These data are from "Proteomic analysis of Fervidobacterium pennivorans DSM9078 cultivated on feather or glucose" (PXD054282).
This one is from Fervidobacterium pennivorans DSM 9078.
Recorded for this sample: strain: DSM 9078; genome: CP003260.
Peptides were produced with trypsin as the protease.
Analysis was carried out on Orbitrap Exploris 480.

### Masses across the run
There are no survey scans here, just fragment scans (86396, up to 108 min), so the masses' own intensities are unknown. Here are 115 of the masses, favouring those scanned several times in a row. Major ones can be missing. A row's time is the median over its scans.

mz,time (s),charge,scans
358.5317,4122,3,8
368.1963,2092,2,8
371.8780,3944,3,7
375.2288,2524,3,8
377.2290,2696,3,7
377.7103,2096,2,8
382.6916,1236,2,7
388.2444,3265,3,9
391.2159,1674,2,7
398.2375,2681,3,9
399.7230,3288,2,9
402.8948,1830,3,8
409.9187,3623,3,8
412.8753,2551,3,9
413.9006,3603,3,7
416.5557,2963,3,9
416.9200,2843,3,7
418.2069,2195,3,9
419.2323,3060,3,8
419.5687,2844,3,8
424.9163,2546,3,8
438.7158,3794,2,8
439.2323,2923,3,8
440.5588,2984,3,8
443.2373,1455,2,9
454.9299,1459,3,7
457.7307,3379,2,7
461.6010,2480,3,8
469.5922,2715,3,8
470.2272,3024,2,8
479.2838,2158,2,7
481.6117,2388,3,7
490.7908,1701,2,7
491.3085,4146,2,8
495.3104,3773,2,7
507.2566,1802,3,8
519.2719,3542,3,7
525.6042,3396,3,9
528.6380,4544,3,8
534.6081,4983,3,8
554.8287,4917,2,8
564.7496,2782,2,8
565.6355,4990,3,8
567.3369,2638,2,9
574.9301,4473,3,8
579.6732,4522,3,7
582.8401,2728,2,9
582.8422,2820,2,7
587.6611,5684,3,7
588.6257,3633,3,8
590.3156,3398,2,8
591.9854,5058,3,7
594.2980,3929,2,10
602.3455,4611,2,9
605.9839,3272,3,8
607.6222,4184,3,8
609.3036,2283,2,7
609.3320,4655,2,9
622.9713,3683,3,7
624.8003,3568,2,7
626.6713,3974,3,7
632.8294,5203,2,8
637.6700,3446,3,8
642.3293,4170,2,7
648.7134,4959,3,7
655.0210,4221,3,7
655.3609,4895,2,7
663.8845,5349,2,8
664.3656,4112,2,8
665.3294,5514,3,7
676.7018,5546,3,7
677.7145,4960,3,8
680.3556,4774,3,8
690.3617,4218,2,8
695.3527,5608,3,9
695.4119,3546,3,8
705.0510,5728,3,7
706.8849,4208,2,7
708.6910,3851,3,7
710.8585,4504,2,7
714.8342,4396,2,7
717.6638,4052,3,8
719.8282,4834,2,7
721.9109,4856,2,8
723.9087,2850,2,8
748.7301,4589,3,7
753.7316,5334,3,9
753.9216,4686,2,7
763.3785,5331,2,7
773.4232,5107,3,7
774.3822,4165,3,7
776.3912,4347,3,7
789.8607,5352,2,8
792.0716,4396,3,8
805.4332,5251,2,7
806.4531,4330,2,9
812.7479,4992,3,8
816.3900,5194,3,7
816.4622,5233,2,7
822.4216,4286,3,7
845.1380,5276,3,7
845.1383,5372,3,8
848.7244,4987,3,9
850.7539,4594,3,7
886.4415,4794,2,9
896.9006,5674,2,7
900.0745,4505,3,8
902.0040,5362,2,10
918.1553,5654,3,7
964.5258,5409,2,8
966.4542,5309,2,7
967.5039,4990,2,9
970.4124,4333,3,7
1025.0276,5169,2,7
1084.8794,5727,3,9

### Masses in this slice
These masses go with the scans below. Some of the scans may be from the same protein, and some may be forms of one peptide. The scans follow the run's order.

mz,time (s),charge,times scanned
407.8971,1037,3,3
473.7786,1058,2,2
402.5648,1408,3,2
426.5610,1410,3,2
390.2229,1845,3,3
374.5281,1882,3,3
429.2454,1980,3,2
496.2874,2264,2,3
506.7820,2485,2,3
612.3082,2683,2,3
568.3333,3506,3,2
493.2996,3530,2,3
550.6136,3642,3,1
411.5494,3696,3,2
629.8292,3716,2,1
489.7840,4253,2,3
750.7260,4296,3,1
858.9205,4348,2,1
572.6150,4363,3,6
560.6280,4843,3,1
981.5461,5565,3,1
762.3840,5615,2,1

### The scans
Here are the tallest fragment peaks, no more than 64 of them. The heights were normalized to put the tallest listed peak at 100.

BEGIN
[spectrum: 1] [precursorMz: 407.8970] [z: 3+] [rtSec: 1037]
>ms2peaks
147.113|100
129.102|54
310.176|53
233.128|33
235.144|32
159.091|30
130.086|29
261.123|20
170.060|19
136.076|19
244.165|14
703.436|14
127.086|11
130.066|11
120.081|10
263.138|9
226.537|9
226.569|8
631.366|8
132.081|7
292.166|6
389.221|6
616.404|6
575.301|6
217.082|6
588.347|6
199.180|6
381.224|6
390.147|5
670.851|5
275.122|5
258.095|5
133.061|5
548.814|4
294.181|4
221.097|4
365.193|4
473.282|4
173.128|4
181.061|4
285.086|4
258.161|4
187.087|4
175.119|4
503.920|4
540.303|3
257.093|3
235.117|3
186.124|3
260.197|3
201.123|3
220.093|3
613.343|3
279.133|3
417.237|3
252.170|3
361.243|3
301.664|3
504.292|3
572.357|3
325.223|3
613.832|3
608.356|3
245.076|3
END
Best match: M[+15.9949]KLPQNIHPK - high, 90%
Annotated peaks:
y1	147.113
y2	244.165
y3	381.224
y5	608.356
y7++	417.237
b3	389.221
y1-H2O	129.102
y1-NH3	130.086
b3-CH4SO	325.223
int NIH	365.193

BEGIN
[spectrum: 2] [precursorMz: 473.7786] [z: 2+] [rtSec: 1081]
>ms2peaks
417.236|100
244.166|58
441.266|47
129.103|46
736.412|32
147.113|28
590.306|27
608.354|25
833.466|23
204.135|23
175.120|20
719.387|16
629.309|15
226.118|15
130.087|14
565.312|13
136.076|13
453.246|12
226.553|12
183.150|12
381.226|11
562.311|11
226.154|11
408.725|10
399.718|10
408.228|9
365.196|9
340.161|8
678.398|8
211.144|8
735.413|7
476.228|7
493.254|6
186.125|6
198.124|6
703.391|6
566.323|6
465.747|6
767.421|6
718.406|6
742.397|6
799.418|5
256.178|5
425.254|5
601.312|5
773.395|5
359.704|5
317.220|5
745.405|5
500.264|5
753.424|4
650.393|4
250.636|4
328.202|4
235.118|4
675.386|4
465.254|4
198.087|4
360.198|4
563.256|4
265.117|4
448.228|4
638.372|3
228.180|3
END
Compared with scan 1, the neutral mass is about 275.13 Da lighter. The peaks in common include scan 1's y1, y2, y3, y5 and y7++.
Best match: LPQNIHPK - very high, 99%
Annotated peaks:
y1	147.113
y2	244.166
y3	381.226
y5	608.354
y6	736.412
y7	833.466
y7++	417.236
b2	211.144
b4	453.246
b6	703.391
y1-H2O	129.103
y1-NH3	130.087
y2-H2O	226.154
y6-NH3	719.387
y6-NH3++	360.198
y7-NH3++	408.725
a2	183.150
a4	425.254
int PQ-CO	198.124
int PQ	226.118
int HP	235.118
int PQN	340.161
int NIH	365.196
int QNIH	493.254
int PQNIH	590.306
Probably co-isolated: RVPM[+15.9949]ELGK, 2+, precursor 473.26. Ions: y2 204.135, b2 256.178, y3 317.220, b4 500.264, b5 629.309, b6 742.397, b7 799.418

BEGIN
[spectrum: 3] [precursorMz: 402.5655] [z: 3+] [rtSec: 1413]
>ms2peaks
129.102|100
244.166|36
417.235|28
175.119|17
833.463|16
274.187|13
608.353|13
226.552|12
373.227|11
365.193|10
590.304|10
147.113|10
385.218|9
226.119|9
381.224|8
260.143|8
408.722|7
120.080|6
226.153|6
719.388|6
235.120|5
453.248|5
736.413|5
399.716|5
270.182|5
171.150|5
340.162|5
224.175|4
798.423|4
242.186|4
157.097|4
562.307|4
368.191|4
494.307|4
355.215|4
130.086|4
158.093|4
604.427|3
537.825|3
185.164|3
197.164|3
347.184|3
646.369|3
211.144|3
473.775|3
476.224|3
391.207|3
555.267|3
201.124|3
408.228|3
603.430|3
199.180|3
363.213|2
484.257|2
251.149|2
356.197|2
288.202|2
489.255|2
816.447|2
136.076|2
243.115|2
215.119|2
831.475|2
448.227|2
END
Compared with scan 1, the neutral mass is about 15.99 Da lighter. Recurring here: scan 1's y1, y2, y3, y5 and y7++. Moved by the same mass: that scan's b3 to 373.227.
Best match: MKLPQNIHPK - very high, 99%
Annotated peaks:
y1	147.113
y2	244.166
y3	381.224
y4	494.307
y5	608.353
y6	736.413
y7	833.463
y7++	417.235
y8++	473.775
y9++	537.825
b2	260.143
b3	373.227
y1-H2O	129.102
y1-NH3	130.086
y2-H2O	226.153
y3-H2O	363.213
y6-NH3	719.388
y7-NH3++	408.722
b2-NH3	243.115
b3-H2O	355.215
b3-NH3	356.197
int PQN	340.162
int NIH	365.193
int LPQN	453.248
int PQNIH	590.304

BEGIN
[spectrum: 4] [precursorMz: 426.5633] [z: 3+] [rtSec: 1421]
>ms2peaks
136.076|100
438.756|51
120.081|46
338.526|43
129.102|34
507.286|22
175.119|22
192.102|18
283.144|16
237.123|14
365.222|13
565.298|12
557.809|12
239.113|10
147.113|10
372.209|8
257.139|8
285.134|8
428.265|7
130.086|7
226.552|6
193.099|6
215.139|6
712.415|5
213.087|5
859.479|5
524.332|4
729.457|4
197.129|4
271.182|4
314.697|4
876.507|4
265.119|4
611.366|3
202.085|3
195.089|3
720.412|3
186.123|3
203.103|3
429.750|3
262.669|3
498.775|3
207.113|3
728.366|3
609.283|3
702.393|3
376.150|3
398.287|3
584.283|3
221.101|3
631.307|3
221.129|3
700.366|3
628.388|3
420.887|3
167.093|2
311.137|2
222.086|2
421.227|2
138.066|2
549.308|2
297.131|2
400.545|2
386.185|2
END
Best match: YTHFTSPIRR - very high, 99%
Annotated peaks:
y1	175.119
y4++	271.182
y5	628.388
y5++	314.697
y6++	365.222
y7	876.507
y7++	438.756
y8++	507.286
y8+++	338.526
y9++	557.809
y9+++	372.209
b2	265.119
y4-NH3	524.332
y4-NH3++	262.669
y5-NH3	611.366
y6-NH3	712.415
y7-NH3	859.479
y7-H2O++	429.750
y8-NH3++	498.775
a2	237.123
p-NH3+++	420.887
int TH	239.113
int HF-CO	257.139
int HF	285.134
int THF	386.185
Imm-F	120.081
Imm-Y	136.076

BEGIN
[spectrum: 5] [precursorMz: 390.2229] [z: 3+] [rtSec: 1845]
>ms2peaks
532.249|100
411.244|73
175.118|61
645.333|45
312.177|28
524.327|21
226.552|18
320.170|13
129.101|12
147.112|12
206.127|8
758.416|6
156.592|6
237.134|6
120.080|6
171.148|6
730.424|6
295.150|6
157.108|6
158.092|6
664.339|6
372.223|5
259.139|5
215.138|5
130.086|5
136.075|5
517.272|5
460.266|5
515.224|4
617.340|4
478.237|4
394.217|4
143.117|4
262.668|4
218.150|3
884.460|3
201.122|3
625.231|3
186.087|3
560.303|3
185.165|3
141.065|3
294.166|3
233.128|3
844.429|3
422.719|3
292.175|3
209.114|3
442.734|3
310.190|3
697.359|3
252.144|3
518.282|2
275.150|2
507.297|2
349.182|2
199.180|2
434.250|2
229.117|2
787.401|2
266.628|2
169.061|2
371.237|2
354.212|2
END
Best match: RYPDLIVHR - very high, 99%
Annotated peaks:
y1	175.118
y2	312.177
y2++	156.592
y3	411.244
y3++	206.127
y4	524.327
y4++	262.668
b2	320.170
b3++	209.114
b4	532.249
b4++	266.628
b5	645.333
b6	758.416
y1-H2O	157.108
y1-NH3	158.092
y2-H2O	294.166
y2-NH3	295.150
y3-NH3	394.217
y4-NH3	507.297
b4-NH3	515.224
a2	292.175
a5	617.340
a6	730.424
int DL-CO	201.122
int DL	229.117
int VH	237.134
Imm-Y	136.075

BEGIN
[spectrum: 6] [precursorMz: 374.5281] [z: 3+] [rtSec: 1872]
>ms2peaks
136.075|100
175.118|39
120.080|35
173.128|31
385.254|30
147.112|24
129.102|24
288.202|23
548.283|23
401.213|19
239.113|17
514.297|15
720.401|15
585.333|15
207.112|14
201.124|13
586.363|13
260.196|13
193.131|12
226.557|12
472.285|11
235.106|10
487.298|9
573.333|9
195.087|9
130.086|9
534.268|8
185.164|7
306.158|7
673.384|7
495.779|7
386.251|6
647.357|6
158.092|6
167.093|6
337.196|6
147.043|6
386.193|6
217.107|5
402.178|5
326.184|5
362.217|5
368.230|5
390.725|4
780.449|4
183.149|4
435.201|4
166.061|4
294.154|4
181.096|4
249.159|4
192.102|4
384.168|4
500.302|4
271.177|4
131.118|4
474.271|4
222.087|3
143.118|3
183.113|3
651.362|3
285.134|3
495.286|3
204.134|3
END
Relative to scan 4, the neutral mass is about 156.11 Da lighter. Shared peaks include that scan's y1. Shifted by that mass, divided by the ion's charge: scan 4's y4++ to 193.131 (y3++ here), y5 to 472.285 (y4 here), y7 to 720.401 (y6 here).
Best match: YTHFTSPIR - very high, 99%
Annotated peaks:
y1	175.118
y2	288.202
y3	385.254
y3++	193.131
y4	472.285
y5	573.333
y6	720.401
b3	402.178
y1-NH3	158.092
y2-NH3	271.177
y3-NH3	368.230
b3-H2O	384.168
int TH	239.113
int HF	285.134
Imm-F	120.080
Imm-Y	136.075

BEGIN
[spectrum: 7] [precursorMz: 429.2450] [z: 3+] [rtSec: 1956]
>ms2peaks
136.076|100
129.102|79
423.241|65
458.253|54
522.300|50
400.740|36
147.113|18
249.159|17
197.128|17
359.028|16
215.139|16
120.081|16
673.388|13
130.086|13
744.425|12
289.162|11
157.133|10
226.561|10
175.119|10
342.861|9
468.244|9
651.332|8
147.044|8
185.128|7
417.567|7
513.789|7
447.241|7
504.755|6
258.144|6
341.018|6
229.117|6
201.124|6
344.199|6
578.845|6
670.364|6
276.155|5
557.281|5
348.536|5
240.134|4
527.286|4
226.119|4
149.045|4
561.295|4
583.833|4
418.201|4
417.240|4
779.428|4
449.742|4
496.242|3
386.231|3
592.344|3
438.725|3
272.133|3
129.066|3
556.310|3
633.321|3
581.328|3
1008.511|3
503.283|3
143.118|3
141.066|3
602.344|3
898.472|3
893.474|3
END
Best match: ELKDILRENR - very high, 99%
Annotated peaks:
y1	175.119
y2	289.162
y3	418.201
y5++	344.199
y6++	400.740
y7++	458.253
y8++	522.300
y8+++	348.536
y9++	578.845
y9+++	386.231
b9++	556.310
y2-NH3	272.133
y4-NH3	557.281
y5-NH3	670.364
y7-NH3	898.472
y7-NH3++	449.742
y8-NH3++	513.789
b4-H2O	468.244
b5-H2O	581.328
a2	215.139
p-H2O+++	423.241

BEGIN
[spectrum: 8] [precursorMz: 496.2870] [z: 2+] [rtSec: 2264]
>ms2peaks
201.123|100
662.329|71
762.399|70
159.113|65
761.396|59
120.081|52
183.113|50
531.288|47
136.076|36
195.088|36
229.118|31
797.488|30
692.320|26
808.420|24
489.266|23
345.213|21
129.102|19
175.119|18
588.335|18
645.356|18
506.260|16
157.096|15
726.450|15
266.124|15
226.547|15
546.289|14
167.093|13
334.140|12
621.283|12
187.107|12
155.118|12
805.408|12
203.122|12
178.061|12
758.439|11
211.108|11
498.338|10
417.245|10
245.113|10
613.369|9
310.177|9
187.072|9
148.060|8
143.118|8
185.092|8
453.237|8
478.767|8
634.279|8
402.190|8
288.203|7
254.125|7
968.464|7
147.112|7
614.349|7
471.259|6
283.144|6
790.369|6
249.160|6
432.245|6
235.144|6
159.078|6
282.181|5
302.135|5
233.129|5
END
Best match: GHAIDIIPR - high, 90%
Annotated peaks:
y1	175.119
y4	498.338
y5	613.369
y6	726.450
y7	797.488
b2	195.088
b3	266.124
a2	167.093
Probably co-isolated: SVDAFYIADGHHR, 3+, precursor 496.57. Ions: b2 187.107, b3 302.135, y4 506.260, y5 621.283, y6 692.320, y7 805.408, y8 968.464

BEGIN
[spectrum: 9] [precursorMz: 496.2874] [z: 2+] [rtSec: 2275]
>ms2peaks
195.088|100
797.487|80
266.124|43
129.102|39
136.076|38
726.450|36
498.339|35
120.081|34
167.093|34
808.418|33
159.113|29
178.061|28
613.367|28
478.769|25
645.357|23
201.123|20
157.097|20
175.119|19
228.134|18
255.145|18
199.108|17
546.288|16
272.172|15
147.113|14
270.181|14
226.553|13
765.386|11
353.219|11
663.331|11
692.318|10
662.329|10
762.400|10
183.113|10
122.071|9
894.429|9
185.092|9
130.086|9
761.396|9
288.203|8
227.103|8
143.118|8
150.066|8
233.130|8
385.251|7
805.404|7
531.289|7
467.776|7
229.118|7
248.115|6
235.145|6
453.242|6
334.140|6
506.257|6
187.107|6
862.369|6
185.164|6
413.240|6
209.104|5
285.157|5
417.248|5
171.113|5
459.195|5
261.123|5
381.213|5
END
The same precursor as scan 8 and at about the same time. The peaks in common include that scan's b2, b3, y1, y4, y5, y6 and y7.
Best match: GHAIDIIPR - very high, 99%
Annotated peaks:
y1	175.119
y2	272.172
y4	498.339
y5	613.367
y6	726.450
y7	797.487
y8++	467.776
b2	195.088
b3	266.124
y2-NH3	255.145
b3-H2O	248.115
a2	167.093
int AIDI	413.240
Probably co-isolated: SPYVEELR, 2+, precursor 496.76. Ions: b2 185.092, y2 288.203, y3 417.248, y4 546.288, y5 645.357, y6 808.418

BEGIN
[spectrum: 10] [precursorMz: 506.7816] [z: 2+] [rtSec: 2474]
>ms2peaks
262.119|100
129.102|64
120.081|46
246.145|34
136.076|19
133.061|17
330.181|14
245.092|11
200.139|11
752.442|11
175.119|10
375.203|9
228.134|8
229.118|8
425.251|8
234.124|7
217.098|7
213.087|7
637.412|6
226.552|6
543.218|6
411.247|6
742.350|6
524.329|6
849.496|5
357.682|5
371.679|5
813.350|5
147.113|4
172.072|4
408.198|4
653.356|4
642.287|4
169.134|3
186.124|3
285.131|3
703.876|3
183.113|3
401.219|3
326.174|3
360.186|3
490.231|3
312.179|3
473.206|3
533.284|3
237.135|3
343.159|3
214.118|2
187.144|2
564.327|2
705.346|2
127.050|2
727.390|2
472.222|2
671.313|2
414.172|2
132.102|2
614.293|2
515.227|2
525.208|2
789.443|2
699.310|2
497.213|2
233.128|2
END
Compared with scan 5, this peptide measures about 156.10 Da lighter. Shared peaks include that scan's y1, y2, y3 and y4.
Best match: YPDLIVHR - high, 90%
Annotated peaks:
y1	175.119
y2	312.179
y3	411.247
y4	524.329
y5	637.412
y6	752.442
y7	849.496
y7++	425.251
a2	233.128
Imm-Y	136.076

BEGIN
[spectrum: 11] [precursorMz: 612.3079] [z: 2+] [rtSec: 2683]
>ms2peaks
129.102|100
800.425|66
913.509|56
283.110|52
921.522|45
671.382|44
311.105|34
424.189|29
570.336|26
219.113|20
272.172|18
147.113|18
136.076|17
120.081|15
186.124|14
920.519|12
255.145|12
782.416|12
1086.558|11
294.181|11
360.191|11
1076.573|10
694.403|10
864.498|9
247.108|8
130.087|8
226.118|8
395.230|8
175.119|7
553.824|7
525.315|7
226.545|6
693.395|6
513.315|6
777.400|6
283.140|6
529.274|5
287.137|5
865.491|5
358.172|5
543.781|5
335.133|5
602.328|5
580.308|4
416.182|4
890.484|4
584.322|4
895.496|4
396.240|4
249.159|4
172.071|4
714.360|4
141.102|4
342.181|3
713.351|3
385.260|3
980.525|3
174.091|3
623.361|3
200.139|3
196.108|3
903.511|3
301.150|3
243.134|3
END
Best match: M[+15.9949]YLETGGAIPR - very high, 99%
Annotated peaks:
y1	175.119
y2	272.172
y3	385.260
y5	513.315
y6	570.336
y7	671.382
y8	800.425
y9	913.509
y10	1076.573
b2	311.105
b3	424.189
y2-NH3	255.145
y8-H2O	782.416
y9-H2O	895.496
b2-CH4SO	247.108
b3-CH4SO	360.191
a2	283.110
p-CH4SO++	580.308
int LE	243.134
int TGGA	287.137
Imm-Y	136.076

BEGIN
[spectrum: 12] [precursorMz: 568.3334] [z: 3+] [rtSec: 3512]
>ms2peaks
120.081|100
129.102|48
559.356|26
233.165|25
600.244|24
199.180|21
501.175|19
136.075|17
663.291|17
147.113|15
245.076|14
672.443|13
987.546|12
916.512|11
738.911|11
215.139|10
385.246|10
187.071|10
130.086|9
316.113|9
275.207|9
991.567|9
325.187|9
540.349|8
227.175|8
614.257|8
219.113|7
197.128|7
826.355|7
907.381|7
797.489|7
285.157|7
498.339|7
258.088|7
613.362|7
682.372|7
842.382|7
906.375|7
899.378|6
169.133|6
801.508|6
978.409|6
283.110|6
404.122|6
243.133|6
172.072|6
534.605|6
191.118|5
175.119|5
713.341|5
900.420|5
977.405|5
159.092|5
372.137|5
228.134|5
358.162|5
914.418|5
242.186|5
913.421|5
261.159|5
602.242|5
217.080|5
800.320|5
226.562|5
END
Relative to scan 9, this peptide measures about 711.42 Da heavier. The peaks in common include scan 9's y1, y4, y5 and y7.
Best match: IILDEKGHAIDIIPR - high, 90%
Annotated peaks:
y1	175.119
y4	498.339
y5	613.362
y7	797.489
y9	991.567
y12++	682.372
y13++	738.911
b2	227.175
a2	199.180

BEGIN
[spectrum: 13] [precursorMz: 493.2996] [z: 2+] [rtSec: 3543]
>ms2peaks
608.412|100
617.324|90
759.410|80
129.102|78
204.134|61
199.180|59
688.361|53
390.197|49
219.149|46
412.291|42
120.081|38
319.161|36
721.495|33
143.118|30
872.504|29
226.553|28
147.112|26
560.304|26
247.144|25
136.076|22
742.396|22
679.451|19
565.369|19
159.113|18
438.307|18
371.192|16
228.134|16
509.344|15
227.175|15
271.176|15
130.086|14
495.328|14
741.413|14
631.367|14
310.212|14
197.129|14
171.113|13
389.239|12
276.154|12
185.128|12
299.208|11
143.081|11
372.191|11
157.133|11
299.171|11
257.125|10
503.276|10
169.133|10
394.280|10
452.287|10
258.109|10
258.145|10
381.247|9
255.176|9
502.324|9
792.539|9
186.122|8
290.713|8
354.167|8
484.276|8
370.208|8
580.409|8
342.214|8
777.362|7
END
Best match: ILQELLEK - very high, 99%
Annotated peaks:
y1	147.112
y2	276.154
y3	389.239
y4	502.324
y5	631.367
y7	872.504
b2	227.175
b4	484.276
y1-H2O	129.102
y1-NH3	130.086
y2-H2O	258.145
y6-H2O	741.413
y6-NH3	742.396
a2	199.180
int LQE	371.192
Probably co-isolated: AVKIPVIAAGGIADGK, 3+, precursor 493.97. Ions: b2 171.113, y2 204.134, b3 299.208, y3 319.161, y4 390.197, b4 412.291, b5 509.344, y6 560.304, b6 608.412, y7 617.324, y8 688.361, b7 721.495

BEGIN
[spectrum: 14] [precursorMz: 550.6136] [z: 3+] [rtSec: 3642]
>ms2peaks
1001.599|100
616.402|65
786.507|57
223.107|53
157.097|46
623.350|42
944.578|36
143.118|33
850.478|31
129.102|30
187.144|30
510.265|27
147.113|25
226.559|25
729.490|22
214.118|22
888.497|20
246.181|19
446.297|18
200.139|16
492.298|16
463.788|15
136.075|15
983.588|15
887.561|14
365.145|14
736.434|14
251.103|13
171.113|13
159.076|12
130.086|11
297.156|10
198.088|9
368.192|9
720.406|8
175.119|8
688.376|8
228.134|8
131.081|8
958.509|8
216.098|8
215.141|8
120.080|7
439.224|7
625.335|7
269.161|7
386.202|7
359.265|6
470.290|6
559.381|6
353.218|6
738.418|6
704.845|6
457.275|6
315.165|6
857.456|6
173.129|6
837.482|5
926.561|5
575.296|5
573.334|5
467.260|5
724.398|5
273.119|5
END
Compared with scan 6, the neutral mass is about 528.26 Da heavier. Recurring here: that scan's y1, y5 and y6.
Best match: GLASEAYTHFTSPIR - high, 90%
Annotated peaks:
y1	175.119
y5	573.334
y6	720.406
y7	857.456
y8	958.509
y12++	704.845
b2	171.113
y4-NH3++	228.134
a2	143.118
Imm-F	120.080
Imm-Y	136.075

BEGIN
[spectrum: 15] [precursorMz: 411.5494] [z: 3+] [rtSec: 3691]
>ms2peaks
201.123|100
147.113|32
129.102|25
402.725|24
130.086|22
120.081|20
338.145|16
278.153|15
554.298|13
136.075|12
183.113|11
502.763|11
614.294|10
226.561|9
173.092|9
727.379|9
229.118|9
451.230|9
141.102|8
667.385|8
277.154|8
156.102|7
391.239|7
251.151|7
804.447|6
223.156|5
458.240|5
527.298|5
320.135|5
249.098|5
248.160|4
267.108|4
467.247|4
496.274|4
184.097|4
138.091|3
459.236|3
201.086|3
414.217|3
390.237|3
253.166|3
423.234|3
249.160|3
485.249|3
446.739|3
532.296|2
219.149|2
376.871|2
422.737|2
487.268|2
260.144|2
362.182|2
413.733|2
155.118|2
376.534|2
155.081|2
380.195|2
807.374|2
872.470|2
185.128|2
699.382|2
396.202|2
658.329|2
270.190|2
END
Best match: DLAEHIYLMK - very high, 99%
Annotated peaks:
y1	147.113
y2	278.153
y3	391.239
y4	554.298
y5	667.385
y6	804.447
y6++	402.725
y7++	467.247
y8++	502.763
b2	229.118
y1-H2O	129.102
y1-NH3	130.086
y2-H2O	260.144
y7-H2O++	458.240
a2	201.123
int AE-CO	173.092
int LA	185.128
int AE	201.086
int HI-CO	223.156
int EH-H2O	249.098
int IY-CO	249.160
int HI	251.151
int EH	267.108
int IY	277.154
int AEH-H2O	320.135
int AEH	338.145
int EHI-H2O	362.182
int EHI	380.195
int IYL	390.237
int LAEH	451.230
int HIYL	527.298
Imm-Y	136.075

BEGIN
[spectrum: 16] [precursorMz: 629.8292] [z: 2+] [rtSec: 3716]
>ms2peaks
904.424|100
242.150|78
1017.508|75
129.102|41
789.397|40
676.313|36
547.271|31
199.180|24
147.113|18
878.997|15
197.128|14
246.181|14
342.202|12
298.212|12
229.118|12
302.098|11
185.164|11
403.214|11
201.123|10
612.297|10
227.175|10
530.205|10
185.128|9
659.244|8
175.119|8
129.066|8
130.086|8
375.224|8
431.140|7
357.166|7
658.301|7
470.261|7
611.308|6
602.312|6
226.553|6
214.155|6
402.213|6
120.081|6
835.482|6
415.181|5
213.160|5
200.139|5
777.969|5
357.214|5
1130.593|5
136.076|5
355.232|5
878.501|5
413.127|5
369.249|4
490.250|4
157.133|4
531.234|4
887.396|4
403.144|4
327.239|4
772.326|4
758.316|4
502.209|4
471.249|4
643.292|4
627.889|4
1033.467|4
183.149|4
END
Best match: GAILDIEGDEVK - very high, 99%
Annotated peaks:
y1	147.113
y2	246.181
y3	375.224
y4	490.250
y5	547.271
y6	676.313
y7	789.397
y8	904.424
y9	1017.508
y10	1130.593
b2	129.066
b3	242.150
b4	355.232
b5	470.261
y1-H2O	129.102
y1-NH3	130.086
y3-H2O	357.214
y6-H2O	658.301
y8-NH3	887.396
a3	214.155
a4	327.239
int AI-CO	157.133
int AI	185.128
int IL-CO	199.180
int LD-CO	201.123
int IL	227.175
int LD	229.118
int AIL	298.212
int EGD	302.098
int ILD	342.202
int DIEG	415.181
int EGDE	431.140

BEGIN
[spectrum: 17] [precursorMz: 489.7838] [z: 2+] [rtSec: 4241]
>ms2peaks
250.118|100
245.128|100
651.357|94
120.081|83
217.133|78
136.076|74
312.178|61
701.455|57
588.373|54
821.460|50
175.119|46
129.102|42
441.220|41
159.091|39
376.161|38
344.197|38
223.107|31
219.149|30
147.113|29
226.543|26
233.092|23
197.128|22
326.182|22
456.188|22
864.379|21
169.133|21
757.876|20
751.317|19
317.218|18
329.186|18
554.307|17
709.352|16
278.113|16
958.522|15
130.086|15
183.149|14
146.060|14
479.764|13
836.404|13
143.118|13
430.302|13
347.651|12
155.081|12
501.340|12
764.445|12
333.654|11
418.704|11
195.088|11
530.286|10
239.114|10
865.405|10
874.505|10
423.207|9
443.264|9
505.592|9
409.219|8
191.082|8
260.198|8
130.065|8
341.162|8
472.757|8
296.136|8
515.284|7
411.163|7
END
Best match: NYLSALGIK - very high, 99%
Annotated peaks:
y1	147.113
y2	260.198
y3	317.218
y4	430.302
y5	501.340
y6	588.373
y7	701.455
b2	278.113
y1-H2O	129.102
y1-NH3	130.086
a2	250.118
Imm-Y	136.076

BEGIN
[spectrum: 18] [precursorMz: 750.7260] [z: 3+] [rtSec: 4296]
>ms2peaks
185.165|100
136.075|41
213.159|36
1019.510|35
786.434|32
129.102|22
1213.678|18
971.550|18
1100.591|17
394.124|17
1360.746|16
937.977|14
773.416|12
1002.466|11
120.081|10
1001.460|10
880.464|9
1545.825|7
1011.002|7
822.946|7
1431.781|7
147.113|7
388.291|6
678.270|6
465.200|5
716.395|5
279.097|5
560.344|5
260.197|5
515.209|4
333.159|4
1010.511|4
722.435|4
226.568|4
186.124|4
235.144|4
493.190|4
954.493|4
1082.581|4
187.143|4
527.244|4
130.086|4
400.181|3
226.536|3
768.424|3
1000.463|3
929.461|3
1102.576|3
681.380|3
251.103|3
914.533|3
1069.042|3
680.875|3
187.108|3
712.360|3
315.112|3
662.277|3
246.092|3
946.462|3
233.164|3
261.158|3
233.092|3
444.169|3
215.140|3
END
Best match: LVYDDVNAFLEGKPEGDKLK - very high, 99%
Annotated peaks:
y1	147.113
y2	260.197
y3	388.291
y5	560.344
y7	786.434
y8	914.533
y9	971.550
y10	1100.591
y11	1213.678
y12	1360.746
y12++	680.875
y13	1431.781
y13++	716.395
y14	1545.825
y14++	773.416
y15++	822.946
y16++	880.464
y17++	937.977
y18++	1019.510
y19++	1069.042
b2	213.159
y1-H2O	129.102
y1-NH3	130.086
y7-H2O	768.424
y10-H2O	1082.581
y17-NH3++	929.461
y18-H2O++	1010.511
y18-NH3++	1011.002
a2	185.165
int GK	186.124
int FL-CO	233.164
int YD-CO	251.103
int FL	261.158
int YD	279.097
int YDD	394.124
int DVNA	400.181
int DDVN	444.169
int VYDD	493.190
int PEGDK	527.244
Imm-F	120.081
Imm-Y	136.075
y12++ iso1	681.380

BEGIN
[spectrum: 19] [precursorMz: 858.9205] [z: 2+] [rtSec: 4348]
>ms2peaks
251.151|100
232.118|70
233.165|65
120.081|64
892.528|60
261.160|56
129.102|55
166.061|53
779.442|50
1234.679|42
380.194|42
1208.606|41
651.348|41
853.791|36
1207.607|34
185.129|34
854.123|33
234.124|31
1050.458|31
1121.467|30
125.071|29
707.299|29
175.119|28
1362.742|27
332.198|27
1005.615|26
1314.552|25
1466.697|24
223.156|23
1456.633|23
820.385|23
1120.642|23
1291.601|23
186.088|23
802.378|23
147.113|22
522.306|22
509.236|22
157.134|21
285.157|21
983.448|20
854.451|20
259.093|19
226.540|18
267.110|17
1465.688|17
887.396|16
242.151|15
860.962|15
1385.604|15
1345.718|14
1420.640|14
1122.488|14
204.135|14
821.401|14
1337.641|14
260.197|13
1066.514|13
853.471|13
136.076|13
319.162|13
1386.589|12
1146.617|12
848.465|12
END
Best match: IHEEPDFDTMLQLK via the M+1 peak - high, 85%; else other - very low, 15%
Annotated peaks:
y1	147.113
y2	260.197
y10	1207.607
y12	1465.688
b2	251.151
b3	380.194
b4	509.236
b12	1456.633
y1-H2O	129.102
a2	223.156
Imm-F	120.081
y10 iso1	1208.606
y12 iso1	1466.697

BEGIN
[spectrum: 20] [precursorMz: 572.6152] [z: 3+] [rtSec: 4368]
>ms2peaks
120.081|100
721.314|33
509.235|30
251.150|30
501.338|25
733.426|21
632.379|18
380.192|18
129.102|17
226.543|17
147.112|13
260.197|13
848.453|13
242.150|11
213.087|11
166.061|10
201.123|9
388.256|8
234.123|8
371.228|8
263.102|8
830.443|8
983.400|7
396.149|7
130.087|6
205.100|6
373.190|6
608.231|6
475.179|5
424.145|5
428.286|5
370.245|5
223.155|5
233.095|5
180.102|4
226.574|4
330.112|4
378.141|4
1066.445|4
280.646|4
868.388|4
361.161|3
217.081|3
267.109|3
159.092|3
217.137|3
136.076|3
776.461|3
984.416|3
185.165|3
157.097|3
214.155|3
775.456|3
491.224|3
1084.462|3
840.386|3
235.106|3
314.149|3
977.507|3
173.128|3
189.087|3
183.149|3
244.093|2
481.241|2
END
Best match: IHEEPDFDTMLQLK - very high, 99%
Annotated peaks:
y1	147.112
y2	260.197
y3	388.256
y4	501.338
y5	632.379
y6	733.426
y7	848.453
b2	251.150
b3	380.192
b4	509.235
b6	721.314
b6++	361.161
b7	868.388
b9	1084.462
y1-H2O	129.102
y1-NH3	130.087
y3-H2O	370.245
y3-NH3	371.228
y7-H2O	830.443
y8-H2O	977.507
b4-H2O	491.224
b9-H2O	1066.445
a2	223.155
a4	481.241
a7	840.386
int DT-CO	189.087
int TM-CO	205.100
int PD	213.087
int LQ-CO	214.155
int DT	217.081
int TM	233.095
int DF-CO	235.106
int LQ	242.150
int DF	263.102
int HE	267.109
int MLQ	373.190
int HEE-H2O	378.141
int HEE	396.149
int PDFD	475.179
Imm-F	120.081

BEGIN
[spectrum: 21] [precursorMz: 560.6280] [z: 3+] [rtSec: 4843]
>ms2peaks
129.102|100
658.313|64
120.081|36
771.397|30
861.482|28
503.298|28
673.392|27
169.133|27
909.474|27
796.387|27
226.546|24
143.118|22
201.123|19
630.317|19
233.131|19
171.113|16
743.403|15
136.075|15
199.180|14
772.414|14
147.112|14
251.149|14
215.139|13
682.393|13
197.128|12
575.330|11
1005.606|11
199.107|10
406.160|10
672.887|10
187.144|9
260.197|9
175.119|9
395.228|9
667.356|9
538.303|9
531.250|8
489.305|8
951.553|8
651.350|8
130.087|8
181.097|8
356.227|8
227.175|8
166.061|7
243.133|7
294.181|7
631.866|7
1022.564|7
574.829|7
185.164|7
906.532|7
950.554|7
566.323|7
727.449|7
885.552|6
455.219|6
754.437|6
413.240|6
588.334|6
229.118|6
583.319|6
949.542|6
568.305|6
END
Best match: RGESEVIIEEFMIK - very high, 99%
Annotated peaks:
y1	147.112
y2	260.197
y4	538.303
y6	796.387
y7	909.474
y8	1022.564
b6	658.313
b7	771.397
y1-H2O	129.102
y1-NH3	130.087
a6	630.317
a7	743.403
int EEF	406.160
Imm-F	120.081

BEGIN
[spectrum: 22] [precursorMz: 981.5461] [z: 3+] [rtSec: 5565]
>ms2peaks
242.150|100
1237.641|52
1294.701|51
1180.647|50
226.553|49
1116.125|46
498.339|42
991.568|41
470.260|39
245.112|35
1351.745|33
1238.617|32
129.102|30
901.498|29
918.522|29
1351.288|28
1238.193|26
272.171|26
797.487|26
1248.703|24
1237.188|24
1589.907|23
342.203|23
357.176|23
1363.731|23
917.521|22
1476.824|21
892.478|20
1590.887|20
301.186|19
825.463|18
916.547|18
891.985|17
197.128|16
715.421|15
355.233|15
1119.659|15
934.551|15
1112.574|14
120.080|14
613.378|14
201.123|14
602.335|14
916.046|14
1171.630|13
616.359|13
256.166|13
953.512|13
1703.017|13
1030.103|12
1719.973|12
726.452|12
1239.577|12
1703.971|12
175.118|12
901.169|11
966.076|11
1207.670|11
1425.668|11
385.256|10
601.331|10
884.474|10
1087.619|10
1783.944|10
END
Compared with scan 12, the neutral mass is about 1239.64 Da heavier. Recurring here: that scan's y1, y4, y7 and y9.
Best match: GAILDIEGDEVKIILDEKGHAIDIIPR - very high, 99%
Annotated peaks:
y1	175.118
y2	272.171
y3	385.256
y4	498.339
y6	726.452
y7	797.487
y8	934.551
y9	991.568
y10	1119.659
y11	1248.703
y12	1363.731
y13	1476.824
y14	1589.907
y16++	916.046
y18++	1030.103
y19++	1087.619
y20++	1116.125
y21++	1180.647
y22++	1237.188
y23++	1294.701
y24+++	901.169
b3	242.150
b4	355.233
b5	470.260
y8-H2O	916.547
y8-NH3	917.521
y21-H2O++	1171.630
int ILD	342.203
y24+++ iso1	901.498

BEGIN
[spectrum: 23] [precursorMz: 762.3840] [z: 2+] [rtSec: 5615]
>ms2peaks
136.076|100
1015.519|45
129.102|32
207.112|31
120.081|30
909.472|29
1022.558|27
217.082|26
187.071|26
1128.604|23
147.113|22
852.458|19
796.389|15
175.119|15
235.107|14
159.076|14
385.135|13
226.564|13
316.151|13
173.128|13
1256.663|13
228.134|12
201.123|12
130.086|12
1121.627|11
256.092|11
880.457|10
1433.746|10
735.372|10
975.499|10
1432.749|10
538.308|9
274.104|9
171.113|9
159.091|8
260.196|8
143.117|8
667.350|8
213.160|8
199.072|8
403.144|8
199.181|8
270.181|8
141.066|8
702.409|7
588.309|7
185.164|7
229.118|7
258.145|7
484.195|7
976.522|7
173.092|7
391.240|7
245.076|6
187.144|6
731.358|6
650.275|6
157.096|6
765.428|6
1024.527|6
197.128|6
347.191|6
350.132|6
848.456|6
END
Against scan 21, this peptide measures about 156.11 Da lighter. Recurring here: scan 21's y1, y2, y4, y6, y7 and y8.
Best match: GESEVIIEEFMIK - very high, 99%
Annotated peaks:
y1	147.113
y2	260.196
y3	391.240
y4	538.308
y5	667.350
y6	796.389
y7	909.472
y8	1022.558
y9	1121.627
b2	187.071
b3	274.104
b4	403.144
y1-H2O	129.102
y1-NH3	130.086
b3-H2O	256.092
b4-H2O	385.135
a2	159.076
int SEV	316.151
Imm-F	120.081

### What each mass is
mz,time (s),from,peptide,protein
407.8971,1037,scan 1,M[+15.9949]KLPQNIHPK,rnr
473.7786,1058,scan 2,LPQNIHPK,rnr
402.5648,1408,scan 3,MKLPQNIHPK,rnr
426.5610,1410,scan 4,YTHFTSPIRR,rnr
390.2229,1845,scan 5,RYPDLIVHR,rnr
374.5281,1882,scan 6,YTHFTSPIR,rnr
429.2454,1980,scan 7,ELKDILRENR,rnr
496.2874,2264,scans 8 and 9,GHAIDIIPR,rnr
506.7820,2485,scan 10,YPDLIVHR,rnr
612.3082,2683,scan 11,M[+15.9949]YLETGGAIPR,rnr
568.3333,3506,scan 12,IILDEKGHAIDIIPR,rnr
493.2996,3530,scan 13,ILQELLEK,rnr
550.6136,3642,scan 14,GLASEAYTHFTSPIR,rnr
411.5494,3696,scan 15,DLAEHIYLMK,rnr
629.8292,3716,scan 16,GAILDIEGDEVK,rnr
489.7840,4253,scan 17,NYLSALGIK,rnr
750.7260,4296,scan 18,LVYDDVNAFLEGKPEGDKLK,rnr
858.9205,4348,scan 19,IHEEPDFDTMLQLK via the M+1 peak,rnr
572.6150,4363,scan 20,IHEEPDFDTMLQLK,rnr
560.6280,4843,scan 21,RGESEVIIEEFMIK,rnr
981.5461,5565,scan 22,GAILDIEGDEVKIILDEKGHAIDIIPR,rnr
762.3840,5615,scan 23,GESEVIIEEFMIK,rnr

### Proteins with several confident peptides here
- Scans 1, 2, 3, 4, 5, 6, 7, 8, 9, 10, 11, 12, 13, 14, 15, 16, 17, 18, 19, 20, 21, 22 and 23: 20 peptides of Ribonuclease R (rnr, H9UB40). These scans cover residues 363-402, 406-432, 434-447, 467-507, 539-562 and 566-576 of its 766 residues.